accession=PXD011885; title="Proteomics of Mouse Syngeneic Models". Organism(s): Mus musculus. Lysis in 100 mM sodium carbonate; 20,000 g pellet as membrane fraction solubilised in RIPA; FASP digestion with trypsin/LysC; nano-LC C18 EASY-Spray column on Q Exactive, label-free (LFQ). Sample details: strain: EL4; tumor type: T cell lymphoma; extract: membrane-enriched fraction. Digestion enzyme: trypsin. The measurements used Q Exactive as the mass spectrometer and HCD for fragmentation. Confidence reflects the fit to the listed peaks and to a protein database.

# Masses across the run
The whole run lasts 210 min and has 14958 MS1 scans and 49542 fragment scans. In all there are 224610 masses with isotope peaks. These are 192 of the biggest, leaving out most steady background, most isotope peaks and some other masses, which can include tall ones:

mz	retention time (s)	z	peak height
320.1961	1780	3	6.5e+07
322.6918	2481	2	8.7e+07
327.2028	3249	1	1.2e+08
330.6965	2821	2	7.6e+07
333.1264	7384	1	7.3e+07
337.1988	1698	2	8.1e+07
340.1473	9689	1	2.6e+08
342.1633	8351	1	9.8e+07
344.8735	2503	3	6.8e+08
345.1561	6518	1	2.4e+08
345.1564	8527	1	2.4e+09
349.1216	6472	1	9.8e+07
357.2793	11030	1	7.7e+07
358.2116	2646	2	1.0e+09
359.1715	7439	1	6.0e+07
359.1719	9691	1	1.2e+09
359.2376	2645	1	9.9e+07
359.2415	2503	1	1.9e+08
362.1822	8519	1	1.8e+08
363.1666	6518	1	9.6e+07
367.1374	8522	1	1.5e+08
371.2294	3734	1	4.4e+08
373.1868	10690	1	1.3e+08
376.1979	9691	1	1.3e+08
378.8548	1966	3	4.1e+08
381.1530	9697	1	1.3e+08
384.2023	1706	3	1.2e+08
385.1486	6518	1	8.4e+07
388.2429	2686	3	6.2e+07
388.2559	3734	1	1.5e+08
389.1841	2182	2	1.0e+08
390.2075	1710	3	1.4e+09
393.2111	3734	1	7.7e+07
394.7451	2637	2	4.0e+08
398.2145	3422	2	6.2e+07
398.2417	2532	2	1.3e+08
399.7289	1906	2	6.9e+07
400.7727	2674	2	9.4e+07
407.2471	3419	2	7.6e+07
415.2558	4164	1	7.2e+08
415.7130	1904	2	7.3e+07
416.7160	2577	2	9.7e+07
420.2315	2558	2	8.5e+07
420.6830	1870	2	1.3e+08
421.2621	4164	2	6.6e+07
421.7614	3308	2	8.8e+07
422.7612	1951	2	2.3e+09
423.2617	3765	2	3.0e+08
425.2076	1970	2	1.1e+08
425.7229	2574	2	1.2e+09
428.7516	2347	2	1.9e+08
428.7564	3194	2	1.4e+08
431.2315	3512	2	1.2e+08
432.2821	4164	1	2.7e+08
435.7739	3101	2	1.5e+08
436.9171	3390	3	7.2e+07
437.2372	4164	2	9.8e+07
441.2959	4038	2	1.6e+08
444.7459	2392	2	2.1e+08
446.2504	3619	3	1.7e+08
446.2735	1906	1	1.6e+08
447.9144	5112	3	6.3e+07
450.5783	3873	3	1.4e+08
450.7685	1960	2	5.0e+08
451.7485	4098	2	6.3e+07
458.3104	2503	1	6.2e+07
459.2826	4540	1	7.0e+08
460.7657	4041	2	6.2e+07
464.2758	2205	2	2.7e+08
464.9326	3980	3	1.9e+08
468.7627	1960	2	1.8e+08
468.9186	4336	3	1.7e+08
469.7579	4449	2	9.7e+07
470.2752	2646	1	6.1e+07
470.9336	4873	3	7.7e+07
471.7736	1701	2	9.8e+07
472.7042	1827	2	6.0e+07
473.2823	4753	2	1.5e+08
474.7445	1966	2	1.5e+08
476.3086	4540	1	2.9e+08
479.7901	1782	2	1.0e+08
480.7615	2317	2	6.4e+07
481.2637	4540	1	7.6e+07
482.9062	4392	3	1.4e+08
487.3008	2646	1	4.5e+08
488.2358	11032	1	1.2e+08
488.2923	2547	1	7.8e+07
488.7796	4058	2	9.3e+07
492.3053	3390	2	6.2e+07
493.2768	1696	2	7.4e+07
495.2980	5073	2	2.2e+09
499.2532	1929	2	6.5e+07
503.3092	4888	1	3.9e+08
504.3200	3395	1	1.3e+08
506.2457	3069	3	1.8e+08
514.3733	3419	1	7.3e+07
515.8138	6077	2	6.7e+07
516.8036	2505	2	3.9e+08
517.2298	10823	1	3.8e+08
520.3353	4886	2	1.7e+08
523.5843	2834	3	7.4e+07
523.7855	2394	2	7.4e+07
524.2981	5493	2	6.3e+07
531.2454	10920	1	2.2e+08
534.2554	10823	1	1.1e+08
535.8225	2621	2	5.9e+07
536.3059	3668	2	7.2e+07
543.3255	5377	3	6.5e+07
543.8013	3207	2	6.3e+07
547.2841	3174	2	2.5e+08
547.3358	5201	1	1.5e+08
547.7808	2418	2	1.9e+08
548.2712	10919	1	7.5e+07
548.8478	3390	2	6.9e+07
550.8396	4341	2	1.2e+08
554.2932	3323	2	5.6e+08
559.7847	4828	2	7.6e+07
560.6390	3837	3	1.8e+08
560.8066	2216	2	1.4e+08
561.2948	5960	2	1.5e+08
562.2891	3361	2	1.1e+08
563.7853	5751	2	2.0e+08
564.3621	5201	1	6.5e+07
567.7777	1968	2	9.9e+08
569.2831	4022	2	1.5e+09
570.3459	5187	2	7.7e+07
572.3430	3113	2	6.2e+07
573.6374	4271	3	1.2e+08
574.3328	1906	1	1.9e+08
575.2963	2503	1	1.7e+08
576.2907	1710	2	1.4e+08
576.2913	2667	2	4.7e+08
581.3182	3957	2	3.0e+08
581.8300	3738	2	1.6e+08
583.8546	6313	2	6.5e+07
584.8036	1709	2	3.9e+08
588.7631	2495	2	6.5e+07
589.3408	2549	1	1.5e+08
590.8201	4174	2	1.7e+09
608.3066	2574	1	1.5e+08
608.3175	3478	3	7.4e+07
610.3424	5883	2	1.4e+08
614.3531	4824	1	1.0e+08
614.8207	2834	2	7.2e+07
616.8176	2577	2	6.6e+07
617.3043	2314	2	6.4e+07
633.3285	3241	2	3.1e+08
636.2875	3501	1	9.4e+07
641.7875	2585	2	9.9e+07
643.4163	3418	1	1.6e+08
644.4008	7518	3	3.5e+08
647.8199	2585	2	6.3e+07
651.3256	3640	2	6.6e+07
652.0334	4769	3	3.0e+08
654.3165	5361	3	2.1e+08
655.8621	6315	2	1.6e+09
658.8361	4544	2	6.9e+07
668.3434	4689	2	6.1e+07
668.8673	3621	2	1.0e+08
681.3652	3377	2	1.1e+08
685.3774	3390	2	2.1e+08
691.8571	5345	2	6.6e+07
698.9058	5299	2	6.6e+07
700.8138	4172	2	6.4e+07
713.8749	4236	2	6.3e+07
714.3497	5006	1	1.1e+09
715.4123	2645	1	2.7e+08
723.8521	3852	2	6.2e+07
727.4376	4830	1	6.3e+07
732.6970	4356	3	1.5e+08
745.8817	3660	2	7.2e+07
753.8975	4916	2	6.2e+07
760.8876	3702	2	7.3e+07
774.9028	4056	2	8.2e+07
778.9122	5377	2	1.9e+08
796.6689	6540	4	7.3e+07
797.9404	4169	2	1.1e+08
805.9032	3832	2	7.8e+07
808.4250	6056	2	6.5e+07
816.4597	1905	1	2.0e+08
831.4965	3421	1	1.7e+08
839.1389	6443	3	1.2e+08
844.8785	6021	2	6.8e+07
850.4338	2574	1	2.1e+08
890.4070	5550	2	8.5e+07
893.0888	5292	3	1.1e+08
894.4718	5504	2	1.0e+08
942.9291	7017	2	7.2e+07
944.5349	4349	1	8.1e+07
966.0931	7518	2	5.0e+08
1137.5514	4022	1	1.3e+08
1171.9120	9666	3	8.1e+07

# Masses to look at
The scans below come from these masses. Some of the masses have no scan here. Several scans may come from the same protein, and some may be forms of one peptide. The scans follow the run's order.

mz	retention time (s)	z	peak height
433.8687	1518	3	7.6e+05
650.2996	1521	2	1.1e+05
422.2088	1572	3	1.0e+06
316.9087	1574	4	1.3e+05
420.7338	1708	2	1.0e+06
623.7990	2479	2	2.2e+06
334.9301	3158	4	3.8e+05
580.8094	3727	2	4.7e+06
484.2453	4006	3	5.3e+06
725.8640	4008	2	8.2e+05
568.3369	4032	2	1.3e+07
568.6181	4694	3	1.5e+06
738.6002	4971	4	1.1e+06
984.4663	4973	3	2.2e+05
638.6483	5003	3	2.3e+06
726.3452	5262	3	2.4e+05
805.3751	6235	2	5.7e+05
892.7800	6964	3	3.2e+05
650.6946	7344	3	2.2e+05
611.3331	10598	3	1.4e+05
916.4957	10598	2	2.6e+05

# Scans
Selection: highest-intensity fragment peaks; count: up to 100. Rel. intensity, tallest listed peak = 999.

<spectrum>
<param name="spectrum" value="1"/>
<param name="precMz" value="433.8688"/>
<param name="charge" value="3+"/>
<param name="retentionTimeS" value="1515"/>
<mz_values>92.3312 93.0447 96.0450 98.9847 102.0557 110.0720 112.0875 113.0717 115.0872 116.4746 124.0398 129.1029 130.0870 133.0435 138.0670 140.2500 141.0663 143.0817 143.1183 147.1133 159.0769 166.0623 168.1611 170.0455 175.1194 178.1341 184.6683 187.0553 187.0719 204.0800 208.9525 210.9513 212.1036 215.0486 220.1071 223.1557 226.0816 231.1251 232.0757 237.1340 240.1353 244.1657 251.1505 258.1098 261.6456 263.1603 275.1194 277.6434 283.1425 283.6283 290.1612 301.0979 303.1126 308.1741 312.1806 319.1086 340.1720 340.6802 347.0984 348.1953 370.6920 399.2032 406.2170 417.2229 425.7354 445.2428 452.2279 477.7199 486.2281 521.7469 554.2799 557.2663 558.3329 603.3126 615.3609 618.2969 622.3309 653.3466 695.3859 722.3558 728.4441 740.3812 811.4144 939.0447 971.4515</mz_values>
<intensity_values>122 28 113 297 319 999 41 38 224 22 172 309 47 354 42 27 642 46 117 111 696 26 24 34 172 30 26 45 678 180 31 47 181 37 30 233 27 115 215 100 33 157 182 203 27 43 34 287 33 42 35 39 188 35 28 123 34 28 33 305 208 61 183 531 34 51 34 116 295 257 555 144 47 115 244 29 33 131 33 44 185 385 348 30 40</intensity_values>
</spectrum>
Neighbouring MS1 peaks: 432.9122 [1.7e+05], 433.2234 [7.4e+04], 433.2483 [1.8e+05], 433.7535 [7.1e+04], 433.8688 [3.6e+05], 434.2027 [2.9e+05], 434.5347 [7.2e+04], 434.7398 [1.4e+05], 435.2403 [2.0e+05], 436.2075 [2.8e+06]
Interpreted peaks: 175.1194 = y1 +R, 417.2229 = y4 +GAN, 554.2799 = y5 +H, 277.6434 = y5^2, 653.3466 = y6 +V, 740.3812 = y7 +S, 370.6920 = y7^2, 811.4144 = y8 +A, 406.2170 = y8^2, 971.4515 = y9 +C[Carbamidomethyl], 486.2281 = y9^2, 521.7469 = y10^2 +A, 557.2663 = y11^2 +A, 187.0719 = b2 +GE, 258.1098 = b3 +A, 477.7199 = y9-NH3^2, 159.0769 = a2, 115.0872 = int(AA-CO), 143.0817 = int(AA), 204.0800 = int(AC[Carbamidomethyl]-CO), 232.0757 = int(AC[Carbamidomethyl]), 237.1340 = int(VH), 301.0979 = int(C[Carbamidomethyl]AS-H2O), 303.1126 = int(AAC[Carbamidomethyl]), 319.1086 = int(C[Carbamidomethyl]AS), 102.0557 = Imm-E, 110.0720 = Imm-H, 112.0875 = Imm-R-NH3, 133.0435 = Imm-C(cam)
Matches:
1. GEAAC[Carbamidomethyl]ASVHGANR: 99%

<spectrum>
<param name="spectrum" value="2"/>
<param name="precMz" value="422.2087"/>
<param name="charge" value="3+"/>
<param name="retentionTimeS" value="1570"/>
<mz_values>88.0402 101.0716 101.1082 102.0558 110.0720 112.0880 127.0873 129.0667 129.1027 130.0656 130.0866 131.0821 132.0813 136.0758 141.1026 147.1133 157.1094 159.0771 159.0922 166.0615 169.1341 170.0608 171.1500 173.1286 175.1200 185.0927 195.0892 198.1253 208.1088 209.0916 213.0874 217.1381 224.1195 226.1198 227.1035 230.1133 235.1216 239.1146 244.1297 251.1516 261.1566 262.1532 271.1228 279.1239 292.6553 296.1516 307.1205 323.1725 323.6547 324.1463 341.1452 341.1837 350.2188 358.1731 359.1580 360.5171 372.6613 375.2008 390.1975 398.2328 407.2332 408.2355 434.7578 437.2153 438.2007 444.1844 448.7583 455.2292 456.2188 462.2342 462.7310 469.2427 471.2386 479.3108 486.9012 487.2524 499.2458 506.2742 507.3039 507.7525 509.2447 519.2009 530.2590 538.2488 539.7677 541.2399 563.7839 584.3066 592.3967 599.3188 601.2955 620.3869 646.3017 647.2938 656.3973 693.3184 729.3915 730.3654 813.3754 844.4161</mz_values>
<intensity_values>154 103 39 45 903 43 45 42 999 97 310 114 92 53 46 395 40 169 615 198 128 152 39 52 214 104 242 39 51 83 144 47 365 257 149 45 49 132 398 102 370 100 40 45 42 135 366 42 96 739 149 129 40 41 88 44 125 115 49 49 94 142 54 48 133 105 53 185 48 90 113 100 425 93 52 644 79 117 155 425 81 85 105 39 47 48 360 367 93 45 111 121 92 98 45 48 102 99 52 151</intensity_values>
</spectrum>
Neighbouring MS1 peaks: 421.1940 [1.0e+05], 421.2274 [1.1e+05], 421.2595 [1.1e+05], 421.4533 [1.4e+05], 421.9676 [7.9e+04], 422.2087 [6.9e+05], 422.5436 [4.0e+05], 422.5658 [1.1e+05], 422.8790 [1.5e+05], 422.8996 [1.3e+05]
Interpreted peaks: 147.1133 = y1 +K, 261.1566 = y2 +N, 131.0821 = y2^2, 390.1975 = y3 +E, 487.2524 = y4 +P, 244.1297 = y4^2, 601.2955 = y5 +N, 729.3915 = y6 +K, 844.4161 = y7 +D, 471.2386 = y8^2 +P, 539.7677 = y9^2 +H, 324.1463 = b2 +WH, 129.1027 = y1-H2O, 130.0866 = y1-NH3, 469.2427 = y4-H2O, 235.1216 = y4-H2O^2, 462.2342 = y8-H2O^2, 462.7310 = y8-NH3^2, 647.2938 = b5-NH3, 296.1516 = a2, 341.1452 = int(NPE), 341.1837 = int(PDK), 358.1731 = int(DKN), 455.2292 = int(PDKN), 88.0402 = Imm-D, 101.1082 = Imm-K, 102.0558 = Imm-E, 110.0720 = Imm-H, 159.0922 = Imm-W
Matches:
1. WHPDKNPENK: 99%

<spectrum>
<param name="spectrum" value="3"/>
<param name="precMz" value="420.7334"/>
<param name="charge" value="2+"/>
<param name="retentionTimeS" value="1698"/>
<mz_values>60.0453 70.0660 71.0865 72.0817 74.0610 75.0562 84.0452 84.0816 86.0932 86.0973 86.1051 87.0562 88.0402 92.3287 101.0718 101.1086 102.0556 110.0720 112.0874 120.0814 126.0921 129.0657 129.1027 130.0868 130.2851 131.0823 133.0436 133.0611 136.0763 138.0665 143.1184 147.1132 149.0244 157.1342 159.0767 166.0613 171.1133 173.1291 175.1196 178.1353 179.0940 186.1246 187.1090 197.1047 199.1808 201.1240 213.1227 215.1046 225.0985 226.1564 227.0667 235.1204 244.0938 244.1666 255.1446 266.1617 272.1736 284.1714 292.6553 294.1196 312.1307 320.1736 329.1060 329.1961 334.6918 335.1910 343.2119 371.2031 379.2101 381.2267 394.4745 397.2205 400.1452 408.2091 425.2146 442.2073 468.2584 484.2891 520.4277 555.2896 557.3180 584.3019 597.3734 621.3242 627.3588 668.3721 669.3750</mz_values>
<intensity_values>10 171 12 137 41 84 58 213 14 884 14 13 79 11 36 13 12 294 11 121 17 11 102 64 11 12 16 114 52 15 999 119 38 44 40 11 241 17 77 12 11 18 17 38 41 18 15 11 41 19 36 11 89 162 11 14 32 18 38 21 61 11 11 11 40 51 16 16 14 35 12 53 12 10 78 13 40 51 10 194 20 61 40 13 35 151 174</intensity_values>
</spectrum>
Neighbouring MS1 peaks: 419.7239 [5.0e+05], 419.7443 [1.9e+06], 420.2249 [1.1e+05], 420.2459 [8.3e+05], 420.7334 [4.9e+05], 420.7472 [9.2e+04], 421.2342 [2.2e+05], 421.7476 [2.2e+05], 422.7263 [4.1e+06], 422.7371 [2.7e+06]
Interpreted peaks: 147.1132 = y1 +K, 284.1714 = y2 +H, 371.2031 = y3 +S, 484.2891 = y4 +L, 597.3734 = y5 +L, 244.0938 = b2 +DQ, 129.1027 = y1-H2O, 130.0868 = y1-NH3, 266.1617 = y2-H2O, 227.0667 = b2-NH3, 88.0402 = a1, 60.0453 = Imm-S, 84.0452 = Imm-Q-NH3, 84.0816 = Imm-K-NH3, 86.0973 = Imm-L/I, 101.0718 = Imm-Q, 101.1086 = Imm-K, 110.0720 = Imm-H
Matches:
1. DQLLSHK: 98%
Probably mixed in: GILSSHPK (2+, m/z 419.74): 171.1133 = b2, 244.1666 = y2, 381.2267 = y3, 468.2584 = y4, 555.2896 = y5, 668.3721 = y6

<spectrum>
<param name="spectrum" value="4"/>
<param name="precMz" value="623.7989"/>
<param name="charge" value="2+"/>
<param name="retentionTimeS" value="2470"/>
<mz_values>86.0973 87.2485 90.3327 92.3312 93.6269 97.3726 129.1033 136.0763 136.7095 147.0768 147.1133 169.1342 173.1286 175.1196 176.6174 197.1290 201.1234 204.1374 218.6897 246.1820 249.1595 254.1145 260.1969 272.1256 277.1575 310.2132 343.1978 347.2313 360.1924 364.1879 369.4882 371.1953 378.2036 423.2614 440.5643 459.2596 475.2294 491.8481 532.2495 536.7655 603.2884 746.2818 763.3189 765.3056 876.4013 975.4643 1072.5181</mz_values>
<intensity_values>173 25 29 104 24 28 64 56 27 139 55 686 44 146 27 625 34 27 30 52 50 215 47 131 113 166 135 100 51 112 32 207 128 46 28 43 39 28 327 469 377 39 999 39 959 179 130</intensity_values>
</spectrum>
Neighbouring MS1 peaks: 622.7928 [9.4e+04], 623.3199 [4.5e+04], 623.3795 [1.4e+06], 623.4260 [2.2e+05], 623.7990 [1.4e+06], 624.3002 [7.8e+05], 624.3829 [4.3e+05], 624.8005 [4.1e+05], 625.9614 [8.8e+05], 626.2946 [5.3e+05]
Interpreted peaks: 175.1196 = y1 +R, 876.4013 = y8, 975.4643 = y9 +V, 1072.5181 = y10 +P, 536.7655 = y10^2, 272.1256 = b3 +SSP, 371.1953 = b4 +V, 254.1145 = b3-H2O, 147.0768 = a2, 343.1978 = a4
Matches:
1. SSPVQQGPGM[Oxidation]SR: 90%

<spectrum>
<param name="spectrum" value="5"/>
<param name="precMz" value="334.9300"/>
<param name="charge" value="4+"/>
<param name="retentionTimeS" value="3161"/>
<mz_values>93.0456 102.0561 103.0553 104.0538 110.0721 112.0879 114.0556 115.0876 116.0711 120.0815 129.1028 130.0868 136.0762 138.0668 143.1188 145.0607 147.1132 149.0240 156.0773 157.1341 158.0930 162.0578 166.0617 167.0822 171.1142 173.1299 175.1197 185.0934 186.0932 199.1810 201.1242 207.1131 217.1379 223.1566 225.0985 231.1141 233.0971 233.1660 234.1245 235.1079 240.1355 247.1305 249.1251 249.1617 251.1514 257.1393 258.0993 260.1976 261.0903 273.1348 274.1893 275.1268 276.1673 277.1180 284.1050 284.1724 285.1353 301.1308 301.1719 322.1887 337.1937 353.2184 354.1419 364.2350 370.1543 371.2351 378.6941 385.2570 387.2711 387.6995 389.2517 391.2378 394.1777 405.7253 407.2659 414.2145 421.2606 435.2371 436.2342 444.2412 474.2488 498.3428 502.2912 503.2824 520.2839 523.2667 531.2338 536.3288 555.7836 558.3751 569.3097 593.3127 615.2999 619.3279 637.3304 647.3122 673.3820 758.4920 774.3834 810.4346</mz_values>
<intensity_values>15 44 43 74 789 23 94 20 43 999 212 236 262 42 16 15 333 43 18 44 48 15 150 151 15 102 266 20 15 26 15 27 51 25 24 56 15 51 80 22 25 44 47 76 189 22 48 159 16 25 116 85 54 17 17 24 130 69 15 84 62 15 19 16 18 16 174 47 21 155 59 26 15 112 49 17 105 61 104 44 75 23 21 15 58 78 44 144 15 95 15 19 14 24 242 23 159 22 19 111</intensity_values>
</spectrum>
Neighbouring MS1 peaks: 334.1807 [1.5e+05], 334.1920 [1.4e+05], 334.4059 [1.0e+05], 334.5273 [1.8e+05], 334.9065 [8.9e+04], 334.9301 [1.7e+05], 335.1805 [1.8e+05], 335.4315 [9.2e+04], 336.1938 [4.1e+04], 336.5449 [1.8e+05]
Interpreted peaks: 175.1197 = y1 +R, 276.1673 = y2 +T, 389.2517 = y3 +I, 536.3288 = y4 +F, 673.3820 = y5 +H, 337.1937 = y5^2, 810.4346 = y6 +H, 405.7253 = y6^2, 474.2488 = y7^2 +H, 555.7836 = y8^2 +Y, 114.0556 = b1 +[Acetyl]-A, 158.0930 = y1-NH3, 371.2351 = y3-H2O, 247.1305 = int(HH-CO), 257.1393 = int(HF-CO), 273.1348 = int(YH-CO), 275.1268 = int(HH), 285.1353 = int(HF), 301.1308 = int(YH), 414.2145 = int(LYH), 110.0721 = Imm-H, 112.0879 = Imm-R-NH3, 120.0815 = Imm-F, 136.0762 = Imm-Y
Matches:
1. [Acetyl]-ALYHHHFITR: 99%

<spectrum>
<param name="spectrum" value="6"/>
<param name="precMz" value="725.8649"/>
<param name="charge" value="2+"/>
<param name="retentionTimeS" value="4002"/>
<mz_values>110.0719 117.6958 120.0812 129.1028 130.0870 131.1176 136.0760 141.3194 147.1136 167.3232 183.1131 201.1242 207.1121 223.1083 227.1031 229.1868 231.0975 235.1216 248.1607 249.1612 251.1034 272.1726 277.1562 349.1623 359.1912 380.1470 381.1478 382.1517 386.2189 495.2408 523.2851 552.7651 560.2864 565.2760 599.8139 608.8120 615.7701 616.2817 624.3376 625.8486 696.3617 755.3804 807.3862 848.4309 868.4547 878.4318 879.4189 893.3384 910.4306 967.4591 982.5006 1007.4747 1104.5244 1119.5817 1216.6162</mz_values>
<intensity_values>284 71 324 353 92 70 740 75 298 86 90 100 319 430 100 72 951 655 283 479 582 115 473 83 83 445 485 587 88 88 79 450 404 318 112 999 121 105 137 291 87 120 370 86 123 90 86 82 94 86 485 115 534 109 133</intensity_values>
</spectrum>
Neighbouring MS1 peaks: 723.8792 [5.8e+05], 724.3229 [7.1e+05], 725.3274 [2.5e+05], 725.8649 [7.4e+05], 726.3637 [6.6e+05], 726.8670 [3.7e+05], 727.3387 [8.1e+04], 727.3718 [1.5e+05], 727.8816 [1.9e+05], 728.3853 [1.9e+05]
Interpreted peaks: 147.1136 = y1 +K, 248.1607 = y2 +T, 523.2851 = y4 +FQ, 624.3376 = y5 +T, 755.3804 = y6 +M, 868.4547 = y7 +L, 982.5006 = y8 +N, 1119.5817 = y9 +H, 560.2864 = y9^2, 1216.6162 = y10 +P, 608.8120 = y10^2, 129.1028 = y1-H2O, 130.0870 = y1-NH3, 359.1912 = y3-NH3, 599.8139 = y10-H2O^2, 910.4306 = b8-H2O, 207.1121 = a2, 349.1623 = int(PHN), 110.0719 = Imm-H, 120.0812 = Imm-F, 136.0760 = Imm-Y
Matches:
1. AYPHNLMTFQTK: 99%

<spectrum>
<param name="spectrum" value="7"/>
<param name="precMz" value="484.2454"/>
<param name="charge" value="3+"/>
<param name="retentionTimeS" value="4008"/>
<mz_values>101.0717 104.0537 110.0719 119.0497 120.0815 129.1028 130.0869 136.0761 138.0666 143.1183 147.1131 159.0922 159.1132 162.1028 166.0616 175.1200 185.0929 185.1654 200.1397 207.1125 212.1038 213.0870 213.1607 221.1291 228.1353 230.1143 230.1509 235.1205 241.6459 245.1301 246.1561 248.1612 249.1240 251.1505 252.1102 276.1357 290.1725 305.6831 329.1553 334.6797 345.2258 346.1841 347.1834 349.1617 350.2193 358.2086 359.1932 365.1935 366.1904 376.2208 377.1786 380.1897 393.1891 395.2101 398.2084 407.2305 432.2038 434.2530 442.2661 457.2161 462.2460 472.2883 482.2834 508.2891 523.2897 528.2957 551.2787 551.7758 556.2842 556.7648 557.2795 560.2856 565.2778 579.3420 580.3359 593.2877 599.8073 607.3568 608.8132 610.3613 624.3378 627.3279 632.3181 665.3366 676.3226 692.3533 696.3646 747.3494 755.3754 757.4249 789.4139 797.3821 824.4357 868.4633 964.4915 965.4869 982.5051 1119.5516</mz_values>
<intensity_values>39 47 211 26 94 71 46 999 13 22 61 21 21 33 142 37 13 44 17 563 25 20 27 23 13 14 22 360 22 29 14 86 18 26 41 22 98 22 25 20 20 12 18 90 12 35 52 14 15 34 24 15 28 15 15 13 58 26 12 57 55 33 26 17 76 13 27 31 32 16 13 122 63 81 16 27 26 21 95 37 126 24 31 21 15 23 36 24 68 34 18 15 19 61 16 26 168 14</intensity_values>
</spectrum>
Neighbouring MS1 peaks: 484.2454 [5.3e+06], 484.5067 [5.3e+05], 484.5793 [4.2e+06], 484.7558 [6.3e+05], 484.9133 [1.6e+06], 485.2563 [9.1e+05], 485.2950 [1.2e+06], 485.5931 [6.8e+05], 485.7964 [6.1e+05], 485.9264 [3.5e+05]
The same neutral mass as scan 6, at another charge and at about the same time. The peaks in common include scan 6's y2, y4, y5, y6, y7, y8, y9^2 and y10^2.
Interpreted peaks: 147.1131 = y1 +K, 248.1612 = y2 +T, 376.2208 = y3 +Q, 523.2897 = y4 +F, 624.3378 = y5 +T, 755.3754 = y6 +M, 868.4633 = y7 +L, 982.5051 = y8 +N, 560.2856 = y9^2 +H, 608.8132 = y10^2 +P, 129.1028 = y1-H2O, 130.0869 = y1-NH3, 230.1509 = y2-H2O, 358.2086 = y3-H2O, 359.1932 = y3-NH3, 964.4915 = y8-H2O, 965.4869 = y8-NH3, 551.2787 = y9-H2O^2, 551.7758 = y9-NH3^2, 599.8073 = y10-H2O^2, 207.1125 = a2, 200.1397 = int(NL-CO), 212.1038 = int(QT-H2O), 221.1291 = int(TF-CO), 228.1353 = int(NL), 230.1143 = int(QT), 235.1205 = int(PH), 245.1301 = int(LM), 249.1240 = int(TF), 252.1102 = int(HN), 276.1357 = int(FQ), 349.1617 = int(PHN), 365.1935 = int(HNL), 462.2460 = int(PHNL), 593.2877 = int(PHNLM), 101.0717 = Imm-Q, 104.0537 = Imm-M, 110.0719 = Imm-H, 120.0815 = Imm-F, 136.0761 = Imm-Y
Matches:
1. AYPHNLMTFQTK: 99%

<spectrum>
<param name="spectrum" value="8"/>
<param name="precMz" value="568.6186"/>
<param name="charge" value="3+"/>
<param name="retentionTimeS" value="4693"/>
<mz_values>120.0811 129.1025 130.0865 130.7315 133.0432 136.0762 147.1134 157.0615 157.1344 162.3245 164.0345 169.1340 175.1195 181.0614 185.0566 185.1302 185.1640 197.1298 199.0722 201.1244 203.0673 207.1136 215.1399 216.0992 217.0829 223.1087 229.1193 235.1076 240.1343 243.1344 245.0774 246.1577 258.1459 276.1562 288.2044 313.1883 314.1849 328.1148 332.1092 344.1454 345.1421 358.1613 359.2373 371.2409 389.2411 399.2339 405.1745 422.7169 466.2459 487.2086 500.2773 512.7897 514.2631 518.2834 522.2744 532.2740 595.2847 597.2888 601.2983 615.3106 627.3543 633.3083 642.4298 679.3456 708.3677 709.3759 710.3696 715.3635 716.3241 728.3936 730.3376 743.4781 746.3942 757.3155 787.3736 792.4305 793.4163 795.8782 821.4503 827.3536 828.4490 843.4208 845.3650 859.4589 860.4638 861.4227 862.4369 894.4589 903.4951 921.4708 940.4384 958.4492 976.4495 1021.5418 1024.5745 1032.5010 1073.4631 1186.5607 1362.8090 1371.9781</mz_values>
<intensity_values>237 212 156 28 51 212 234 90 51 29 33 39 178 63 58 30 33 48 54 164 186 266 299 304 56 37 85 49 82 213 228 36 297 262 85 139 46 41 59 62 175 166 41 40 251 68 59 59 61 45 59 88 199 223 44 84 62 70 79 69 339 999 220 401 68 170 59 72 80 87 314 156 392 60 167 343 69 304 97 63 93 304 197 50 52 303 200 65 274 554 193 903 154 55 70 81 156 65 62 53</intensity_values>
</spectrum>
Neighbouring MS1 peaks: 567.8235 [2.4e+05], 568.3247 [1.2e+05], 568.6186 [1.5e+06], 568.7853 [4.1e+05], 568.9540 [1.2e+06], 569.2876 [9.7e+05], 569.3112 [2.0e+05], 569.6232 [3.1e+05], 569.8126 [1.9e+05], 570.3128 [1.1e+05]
Interpreted peaks: 147.1134 = y1 +K, 276.1562 = y2 +E, 389.2411 = y3 +I, 518.2834 = y4 +E, 633.3083 = y5 +D, 746.3942 = y6 +L, 861.4227 = y7 +D, 976.4495 = y8 +D, 795.8782 = y13^2, 243.1344 = b2 +IE, 399.2339 = b3 +R, 627.3543 = b5 +LD, 728.3936 = b6 +T, 843.4208 = b7 +D, 958.4492 = b8 +D, 1186.5607 = b10 +LD, 129.1025 = y1-H2O, 130.0865 = y1-NH3, 258.1459 = y2-H2O, 500.2773 = y4-H2O, 787.3736 = y13-NH3^2, 940.4384 = b8-H2O, 215.1399 = a2, 371.2409 = a3, 199.0722 = int(DT-H2O), 201.1244 = int(LD-CO), 217.0829 = int(DT), 229.1193 = int(LD), 245.0774 = int(DE), 332.1092 = int(DTD), 344.1454 = int(DDL), 358.1613 = int(LDE), 514.2631 = int(ERLD)
Matches:
1. IERLDTDDLDEIEK: 99%

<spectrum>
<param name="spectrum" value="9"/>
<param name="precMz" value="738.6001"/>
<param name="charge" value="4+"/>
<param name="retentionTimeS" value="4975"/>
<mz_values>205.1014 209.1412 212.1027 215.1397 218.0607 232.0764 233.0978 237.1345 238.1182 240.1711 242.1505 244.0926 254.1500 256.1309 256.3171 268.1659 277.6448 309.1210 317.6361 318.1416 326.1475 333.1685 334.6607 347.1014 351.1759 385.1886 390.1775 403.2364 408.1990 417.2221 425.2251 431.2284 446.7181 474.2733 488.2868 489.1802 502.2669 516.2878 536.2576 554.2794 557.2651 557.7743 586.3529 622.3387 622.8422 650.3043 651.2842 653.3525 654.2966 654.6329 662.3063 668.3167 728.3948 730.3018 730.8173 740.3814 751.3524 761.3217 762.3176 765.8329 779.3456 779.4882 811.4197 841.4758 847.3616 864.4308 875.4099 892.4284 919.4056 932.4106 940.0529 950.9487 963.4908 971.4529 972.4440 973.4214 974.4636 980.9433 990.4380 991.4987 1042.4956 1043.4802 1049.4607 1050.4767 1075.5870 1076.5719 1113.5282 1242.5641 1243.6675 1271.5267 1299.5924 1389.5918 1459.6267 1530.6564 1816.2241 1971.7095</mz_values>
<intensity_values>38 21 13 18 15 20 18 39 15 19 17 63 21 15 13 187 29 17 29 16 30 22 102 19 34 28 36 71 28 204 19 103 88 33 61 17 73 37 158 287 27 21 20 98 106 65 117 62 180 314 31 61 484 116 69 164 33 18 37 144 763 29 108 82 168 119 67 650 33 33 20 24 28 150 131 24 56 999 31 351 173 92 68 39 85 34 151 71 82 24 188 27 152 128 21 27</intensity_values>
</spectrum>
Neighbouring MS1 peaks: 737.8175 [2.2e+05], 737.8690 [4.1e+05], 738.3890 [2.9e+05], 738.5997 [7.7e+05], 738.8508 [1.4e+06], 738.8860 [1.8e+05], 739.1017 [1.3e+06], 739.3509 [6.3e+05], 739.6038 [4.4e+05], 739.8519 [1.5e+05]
Against scan 1, this peptide measures about 1651.79 Da heavier. Recurring here: scan 1's y4, y5, y5^2, y6, y7, y8, y9 and y11^2.
Interpreted peaks: 417.2221 = y4, 554.2794 = y5 +H, 277.6448 = y5^2, 653.3525 = y6 +V, 740.3814 = y7 +S, 811.4197 = y8 +A, 971.4529 = y9 +C[Carbamidomethyl], 1042.4956 = y10 +A, 1113.5282 = y11 +A, 557.2651 = y11^2, 1242.5641 = y12 +E, 1299.5924 = y13 +G, 650.3043 = y13^2, 1459.6267 = y14 +C[Carbamidomethyl], 730.3018 = y14^2, 1530.6564 = y15 +A, 765.8329 = y15^2, 847.3616 = y16^2 +Y, 932.4106 = y18^2 +GL, 980.9433 = y19^2 +P, 654.2966 = y19^3, 237.1345 = b2 +HV, 351.1759 = b3 +N, 408.1990 = b4 +G, 536.2576 = b5 +Q, 651.2842 = b6 +D, 326.1475 = b6^2, 779.3456 = b7 +Q, 390.1775 = b7^2, 892.4284 = b8 +I, 446.7181 = b8^2, 991.4987 = b9 +V, 972.4440 = y19-NH3^2, 333.1685 = b3-H2O, 317.6361 = b6-NH3^2, 761.3217 = b7-H2O, 762.3176 = b7-NH3, 875.4099 = b8-NH3, 974.4636 = b9-NH3, 209.1412 = a2, 751.3524 = a7, 864.4308 = a8, 218.0607 = int(C[Carbamidomethyl]G), 232.0764 = int(AC[Carbamidomethyl]), 242.1505 = int(QI), 244.0926 = int(QD), 254.1500 = int(VPG), 268.1659 = int(PGL), 347.1014 = int(C[Carbamidomethyl]GE), 431.2284 = int(PGLY), 502.2669 = int(PGLYA), 654.6329 = y19^3 isotope
Matches:
1. HVNGQDQIVPGLYAC[Carbamidomethyl]GEAAC[Carbamidomethyl]ASVHGANR: 99%

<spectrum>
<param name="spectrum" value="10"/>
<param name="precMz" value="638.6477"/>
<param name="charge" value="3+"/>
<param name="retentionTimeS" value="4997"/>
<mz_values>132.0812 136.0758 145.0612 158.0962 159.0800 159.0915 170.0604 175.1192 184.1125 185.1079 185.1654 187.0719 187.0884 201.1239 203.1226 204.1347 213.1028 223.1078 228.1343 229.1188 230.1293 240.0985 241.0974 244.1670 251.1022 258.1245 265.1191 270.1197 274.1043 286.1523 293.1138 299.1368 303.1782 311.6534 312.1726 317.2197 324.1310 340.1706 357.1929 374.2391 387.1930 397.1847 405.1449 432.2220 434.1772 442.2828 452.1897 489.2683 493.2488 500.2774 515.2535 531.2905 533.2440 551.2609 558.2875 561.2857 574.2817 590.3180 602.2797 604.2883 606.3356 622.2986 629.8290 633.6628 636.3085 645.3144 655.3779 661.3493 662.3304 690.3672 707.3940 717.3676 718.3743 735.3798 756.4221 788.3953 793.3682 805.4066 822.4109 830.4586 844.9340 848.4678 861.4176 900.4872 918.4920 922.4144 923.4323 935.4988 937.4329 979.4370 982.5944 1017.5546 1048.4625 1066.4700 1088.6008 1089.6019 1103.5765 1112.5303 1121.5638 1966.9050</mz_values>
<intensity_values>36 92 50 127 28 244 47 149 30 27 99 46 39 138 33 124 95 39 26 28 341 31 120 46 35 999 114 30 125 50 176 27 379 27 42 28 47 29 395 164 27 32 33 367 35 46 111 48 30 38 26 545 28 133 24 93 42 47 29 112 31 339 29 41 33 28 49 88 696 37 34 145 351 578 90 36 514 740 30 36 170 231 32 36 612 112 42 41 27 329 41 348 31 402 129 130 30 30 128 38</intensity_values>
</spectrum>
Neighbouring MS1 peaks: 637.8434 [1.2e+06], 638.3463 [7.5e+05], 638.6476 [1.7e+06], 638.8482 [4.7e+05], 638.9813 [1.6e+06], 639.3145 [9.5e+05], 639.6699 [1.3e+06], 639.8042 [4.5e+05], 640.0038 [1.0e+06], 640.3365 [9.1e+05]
Interpreted peaks: 175.1192 = y1 +R, 303.1782 = y2 +Q, 432.2220 = y3 +E, 531.2905 = y4 +V, 662.3304 = y5 +M, 793.3682 = y6 +M, 922.4144 = y7 +E, 979.4370 = y8 +G, 1066.4700 = y9 +S, 187.0719 = b2 +EG, 324.1310 = b3 +H, 452.1897 = b4 +Q, 551.2609 = b5 +V, 622.2986 = b6 +A, 311.6534 = b6^2, 735.3798 = b7 +L, 848.4678 = b8 +L, 935.4988 = b9 +S, 1121.5638 = b11 +GE, 561.2857 = b11^2, 286.1523 = y2-NH3, 1048.4625 = y9-H2O, 434.1772 = b4-H2O, 533.2440 = b5-H2O, 604.2883 = b6-H2O, 717.3676 = b7-H2O, 830.4586 = b8-H2O, 145.0612 = int(SG), 201.1239 = int(LS), 228.1343 = int(QV), 229.1188 = int(VE), 274.1043 = int(SGE), 405.1449 = int(SGEM)
Matches:
1. EGHQVALLSGEMMVEQR: 99%

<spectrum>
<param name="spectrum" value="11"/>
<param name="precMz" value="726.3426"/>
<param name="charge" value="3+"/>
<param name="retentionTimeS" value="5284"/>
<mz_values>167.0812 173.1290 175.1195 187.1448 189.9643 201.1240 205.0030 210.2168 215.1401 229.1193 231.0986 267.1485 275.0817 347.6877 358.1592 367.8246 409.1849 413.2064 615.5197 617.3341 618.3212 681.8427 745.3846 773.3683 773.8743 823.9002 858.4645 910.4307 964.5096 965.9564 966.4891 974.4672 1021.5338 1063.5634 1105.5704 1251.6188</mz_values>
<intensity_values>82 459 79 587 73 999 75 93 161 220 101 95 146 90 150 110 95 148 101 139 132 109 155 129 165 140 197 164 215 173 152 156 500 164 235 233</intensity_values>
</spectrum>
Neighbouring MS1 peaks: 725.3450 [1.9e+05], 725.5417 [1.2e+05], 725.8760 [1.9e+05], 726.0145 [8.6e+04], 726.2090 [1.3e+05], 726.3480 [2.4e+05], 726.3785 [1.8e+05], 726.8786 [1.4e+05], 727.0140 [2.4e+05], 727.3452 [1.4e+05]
Interpreted peaks: 175.1195 = y1 +R, 1105.5704 = y9, 773.3683 = y13^2, 823.9002 = y14^2 +T, 974.4672 = y17^2 +EAT, 229.1193 = b2 +DL, 358.1592 = b3 +E, 965.9564 = y17-NH3^2, 201.1240 = a2, 773.8743 = y13^2 isotope
Matches:
1. DLEATTSESHSSEQWSLLR as its M+1 isotope: 80%

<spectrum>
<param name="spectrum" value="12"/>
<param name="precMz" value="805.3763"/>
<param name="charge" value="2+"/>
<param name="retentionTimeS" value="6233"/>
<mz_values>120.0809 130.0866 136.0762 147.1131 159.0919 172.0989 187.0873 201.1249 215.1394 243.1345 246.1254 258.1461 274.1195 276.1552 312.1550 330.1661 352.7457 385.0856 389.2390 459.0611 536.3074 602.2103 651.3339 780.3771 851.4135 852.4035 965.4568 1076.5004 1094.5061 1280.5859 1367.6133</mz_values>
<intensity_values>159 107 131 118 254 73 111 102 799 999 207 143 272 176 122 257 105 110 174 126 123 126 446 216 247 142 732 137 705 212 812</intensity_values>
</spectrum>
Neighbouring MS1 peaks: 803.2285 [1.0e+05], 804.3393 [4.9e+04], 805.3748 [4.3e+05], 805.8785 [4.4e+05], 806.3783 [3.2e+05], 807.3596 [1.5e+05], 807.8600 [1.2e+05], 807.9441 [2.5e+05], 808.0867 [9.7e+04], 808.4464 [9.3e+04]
Interpreted peaks: 147.1131 = y1 +K, 276.1552 = y2 +E, 389.2390 = y3 +L, 536.3074 = y4 +F, 651.3339 = y5 +D, 780.3771 = y6 +E, 851.4135 = y7 +A, 965.4568 = y8 +N, 1094.5061 = y9 +E, 1280.5859 = y10 +W, 1367.6133 = y11 +S, 243.1345 = b2 +IE, 330.1661 = b3 +S, 130.0866 = y1-NH3, 258.1461 = y2-H2O, 312.1550 = b3-H2O, 215.1394 = a2, 246.1254 = int(SW-CO), 274.1195 = int(SW), 120.0809 = Imm-F, 159.0919 = Imm-W
Matches:
1. IESWENAEDFLEK: 99%

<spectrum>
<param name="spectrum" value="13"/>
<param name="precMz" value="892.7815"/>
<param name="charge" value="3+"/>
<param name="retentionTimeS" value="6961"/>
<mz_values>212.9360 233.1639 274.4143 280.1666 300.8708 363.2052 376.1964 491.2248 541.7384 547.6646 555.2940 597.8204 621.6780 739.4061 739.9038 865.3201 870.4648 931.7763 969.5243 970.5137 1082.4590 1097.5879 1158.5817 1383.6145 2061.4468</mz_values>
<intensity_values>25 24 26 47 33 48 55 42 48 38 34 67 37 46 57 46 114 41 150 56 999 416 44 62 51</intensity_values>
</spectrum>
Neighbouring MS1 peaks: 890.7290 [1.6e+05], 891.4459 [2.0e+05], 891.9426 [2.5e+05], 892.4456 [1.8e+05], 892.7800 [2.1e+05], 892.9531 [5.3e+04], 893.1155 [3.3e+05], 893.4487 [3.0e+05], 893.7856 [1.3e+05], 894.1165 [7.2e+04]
Interpreted peaks: 376.1964 = y3 +NSR, 491.2248 = y4 +D, 1082.4590 = y9, 541.7384 = y9^2, 1383.6145 = y12 +TTV, 870.4648 = b7, 969.5243 = b8 +V, 1097.5879 = b9 +Q, 597.8204 = b10^2 +P, 739.4061 = b13-H2O^2, 739.9038 = b13-NH3^2, 233.1639 = a2
Matches:
1. FILMHEVVQPVTTVPSFMEDNSR: 90%

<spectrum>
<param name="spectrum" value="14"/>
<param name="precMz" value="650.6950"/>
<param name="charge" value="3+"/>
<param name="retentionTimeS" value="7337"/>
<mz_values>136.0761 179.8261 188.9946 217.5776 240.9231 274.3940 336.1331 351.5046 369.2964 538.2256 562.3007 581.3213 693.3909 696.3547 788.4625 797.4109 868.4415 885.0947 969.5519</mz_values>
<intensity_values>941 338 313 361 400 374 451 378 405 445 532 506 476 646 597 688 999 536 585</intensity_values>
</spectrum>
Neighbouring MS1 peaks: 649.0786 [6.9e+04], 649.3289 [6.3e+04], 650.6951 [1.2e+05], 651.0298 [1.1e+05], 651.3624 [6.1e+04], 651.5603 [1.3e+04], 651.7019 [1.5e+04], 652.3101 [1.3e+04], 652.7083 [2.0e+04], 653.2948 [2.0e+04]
Interpreted peaks: 581.3213 = y5, 696.3547 = y6 +D, 797.4109 = y7 +T, 868.4415 = y8 +A, 693.3909 = b6, 969.5519 = b8 +IY, 562.3007 = b5-H2O, 788.4625 = b7-H2O, 136.0761 = Imm-Y
Matches:
1. ETLVHIIYLATDYGTIK: 90%

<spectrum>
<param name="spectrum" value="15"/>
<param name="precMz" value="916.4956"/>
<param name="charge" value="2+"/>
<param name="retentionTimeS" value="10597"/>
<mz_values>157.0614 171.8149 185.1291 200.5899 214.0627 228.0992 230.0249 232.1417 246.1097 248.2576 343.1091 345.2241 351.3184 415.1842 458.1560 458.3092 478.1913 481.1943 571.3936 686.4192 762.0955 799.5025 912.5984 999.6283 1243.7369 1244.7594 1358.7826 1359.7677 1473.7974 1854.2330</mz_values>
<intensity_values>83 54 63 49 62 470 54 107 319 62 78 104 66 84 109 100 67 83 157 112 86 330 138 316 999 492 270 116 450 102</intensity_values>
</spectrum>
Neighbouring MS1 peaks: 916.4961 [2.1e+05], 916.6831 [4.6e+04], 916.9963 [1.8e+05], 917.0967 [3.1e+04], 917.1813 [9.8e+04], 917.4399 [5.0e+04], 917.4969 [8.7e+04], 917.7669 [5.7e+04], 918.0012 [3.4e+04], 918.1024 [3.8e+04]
Interpreted peaks: 232.1417 = y2 +GR, 345.2241 = y3 +L, 458.3092 = y4 +L, 571.3936 = y5 +L, 686.4192 = y6 +D, 799.5025 = y7 +L, 912.5984 = y8 +I, 999.6283 = y9 +S, 1243.7369 = y11 +PF, 1358.7826 = y12 +D, 1473.7974 = y13 +D, 246.1097 = b3 +SSA, 157.0614 = b2-H2O, 228.0992 = b3-H2O, 185.1291 = int(AL), 415.1842 = int(ALDD)
Matches:
1. SSALDDPFSILDLLLGR: 99%

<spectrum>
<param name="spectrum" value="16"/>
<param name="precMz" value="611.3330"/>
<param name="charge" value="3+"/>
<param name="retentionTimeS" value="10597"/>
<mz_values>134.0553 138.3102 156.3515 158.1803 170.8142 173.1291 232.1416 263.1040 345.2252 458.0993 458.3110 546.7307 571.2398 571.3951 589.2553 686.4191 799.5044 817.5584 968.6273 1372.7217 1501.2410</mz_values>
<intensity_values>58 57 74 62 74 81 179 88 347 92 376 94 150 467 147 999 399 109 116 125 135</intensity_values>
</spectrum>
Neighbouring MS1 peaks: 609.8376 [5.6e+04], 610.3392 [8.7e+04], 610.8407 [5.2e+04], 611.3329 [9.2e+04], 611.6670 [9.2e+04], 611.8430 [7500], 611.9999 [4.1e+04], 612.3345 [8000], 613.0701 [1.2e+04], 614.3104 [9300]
The same neutral mass as scan 15, in a different charge state and at about the same time. The peaks in common include that scan's y2, y3, y4, y5, y6 and y7.
Interpreted peaks: 232.1416 = y2 +GR, 345.2252 = y3 +L, 458.3110 = y4 +L, 571.3951 = y5 +L, 686.4191 = y6 +D, 799.5044 = y7 +L, 589.2553 = b6, 571.2398 = b6-H2O
Matches:
1. SSALDDPFSILDLLLGR: 90%

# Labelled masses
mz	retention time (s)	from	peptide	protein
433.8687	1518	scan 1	GEAAC[Carbamidomethyl]ASVHGANR	Sdha
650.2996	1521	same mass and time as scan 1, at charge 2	GEAAC[Carbamidomethyl]ASVHGANR	Sdha
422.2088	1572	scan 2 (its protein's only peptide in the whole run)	WHPDKNPENK	Dnajb6 (or a close relative) (rests on one peptide)
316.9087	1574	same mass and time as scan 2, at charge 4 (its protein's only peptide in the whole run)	WHPDKNPENK	Dnajb6 (or a close relative) (rests on one peptide)
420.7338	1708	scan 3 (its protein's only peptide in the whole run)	DQLLSHK	Ltn1 (rests on one peptide)
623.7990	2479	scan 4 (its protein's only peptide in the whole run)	SSPVQQGPGM[Oxidation]SR	Frmpd3 (rests on one peptide)
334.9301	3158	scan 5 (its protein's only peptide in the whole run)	[Acetyl]-ALYHHHFITR	Ilf3 (rests on one peptide)
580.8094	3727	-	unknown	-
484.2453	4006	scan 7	AYPHNLMTFQTK	Tram1
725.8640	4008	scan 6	AYPHNLMTFQTK	Tram1
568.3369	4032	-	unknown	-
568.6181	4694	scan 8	IERLDTDDLDEIEK	Ddx19a
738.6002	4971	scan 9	HVNGQDQIVPGLYAC[Carbamidomethyl]GEAAC[Carbamidomethyl]ASVHGANR	Sdha
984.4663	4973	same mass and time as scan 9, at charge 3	HVNGQDQIVPGLYAC[Carbamidomethyl]GEAAC[Carbamidomethyl]ASVHGANR	Sdha
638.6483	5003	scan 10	EGHQVALLSGEMMVEQR	Ddx19a
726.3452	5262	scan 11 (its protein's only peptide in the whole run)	DLEATTSESHSSEQWSLLR as its M+1 isotope (uncertain)	Ltn1, if the peptide is right (rests on one peptide)
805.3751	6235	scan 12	IESWENAEDFLEK	Gnl2
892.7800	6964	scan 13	FILMHEVVQPVTTVPSFMEDNSR	Semaphorin-5A (Q8BXU8)
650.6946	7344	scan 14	ETLVHIIYLATDYGTIK	Semaphorin-5A (Q8BXU8)
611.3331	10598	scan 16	SSALDDPFSILDLLLGR	Hax1
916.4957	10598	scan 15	SSALDDPFSILDLLLGR	Hax1

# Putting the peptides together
- Scans 1 and 9: 2 peptides of Succinate dehydrogenase [ubiquinone] flavoprotein subunit, mitochondrial (Sdha, Q8K2B3). These scans cover residues 424-451 of its 664 residues.
- Scans 8 and 10: 2 peptides of ATP-dependent RNA helicase DDX19A (Ddx19a, Q61655). These scans cover residues 355-371 and 462-475 of its 478 residues.
- Scans 13 and 14: 2 peptides of Semaphorin-5A (Q8BXU8). These scans cover residues 379-401 and 414-430 of its 844 residues.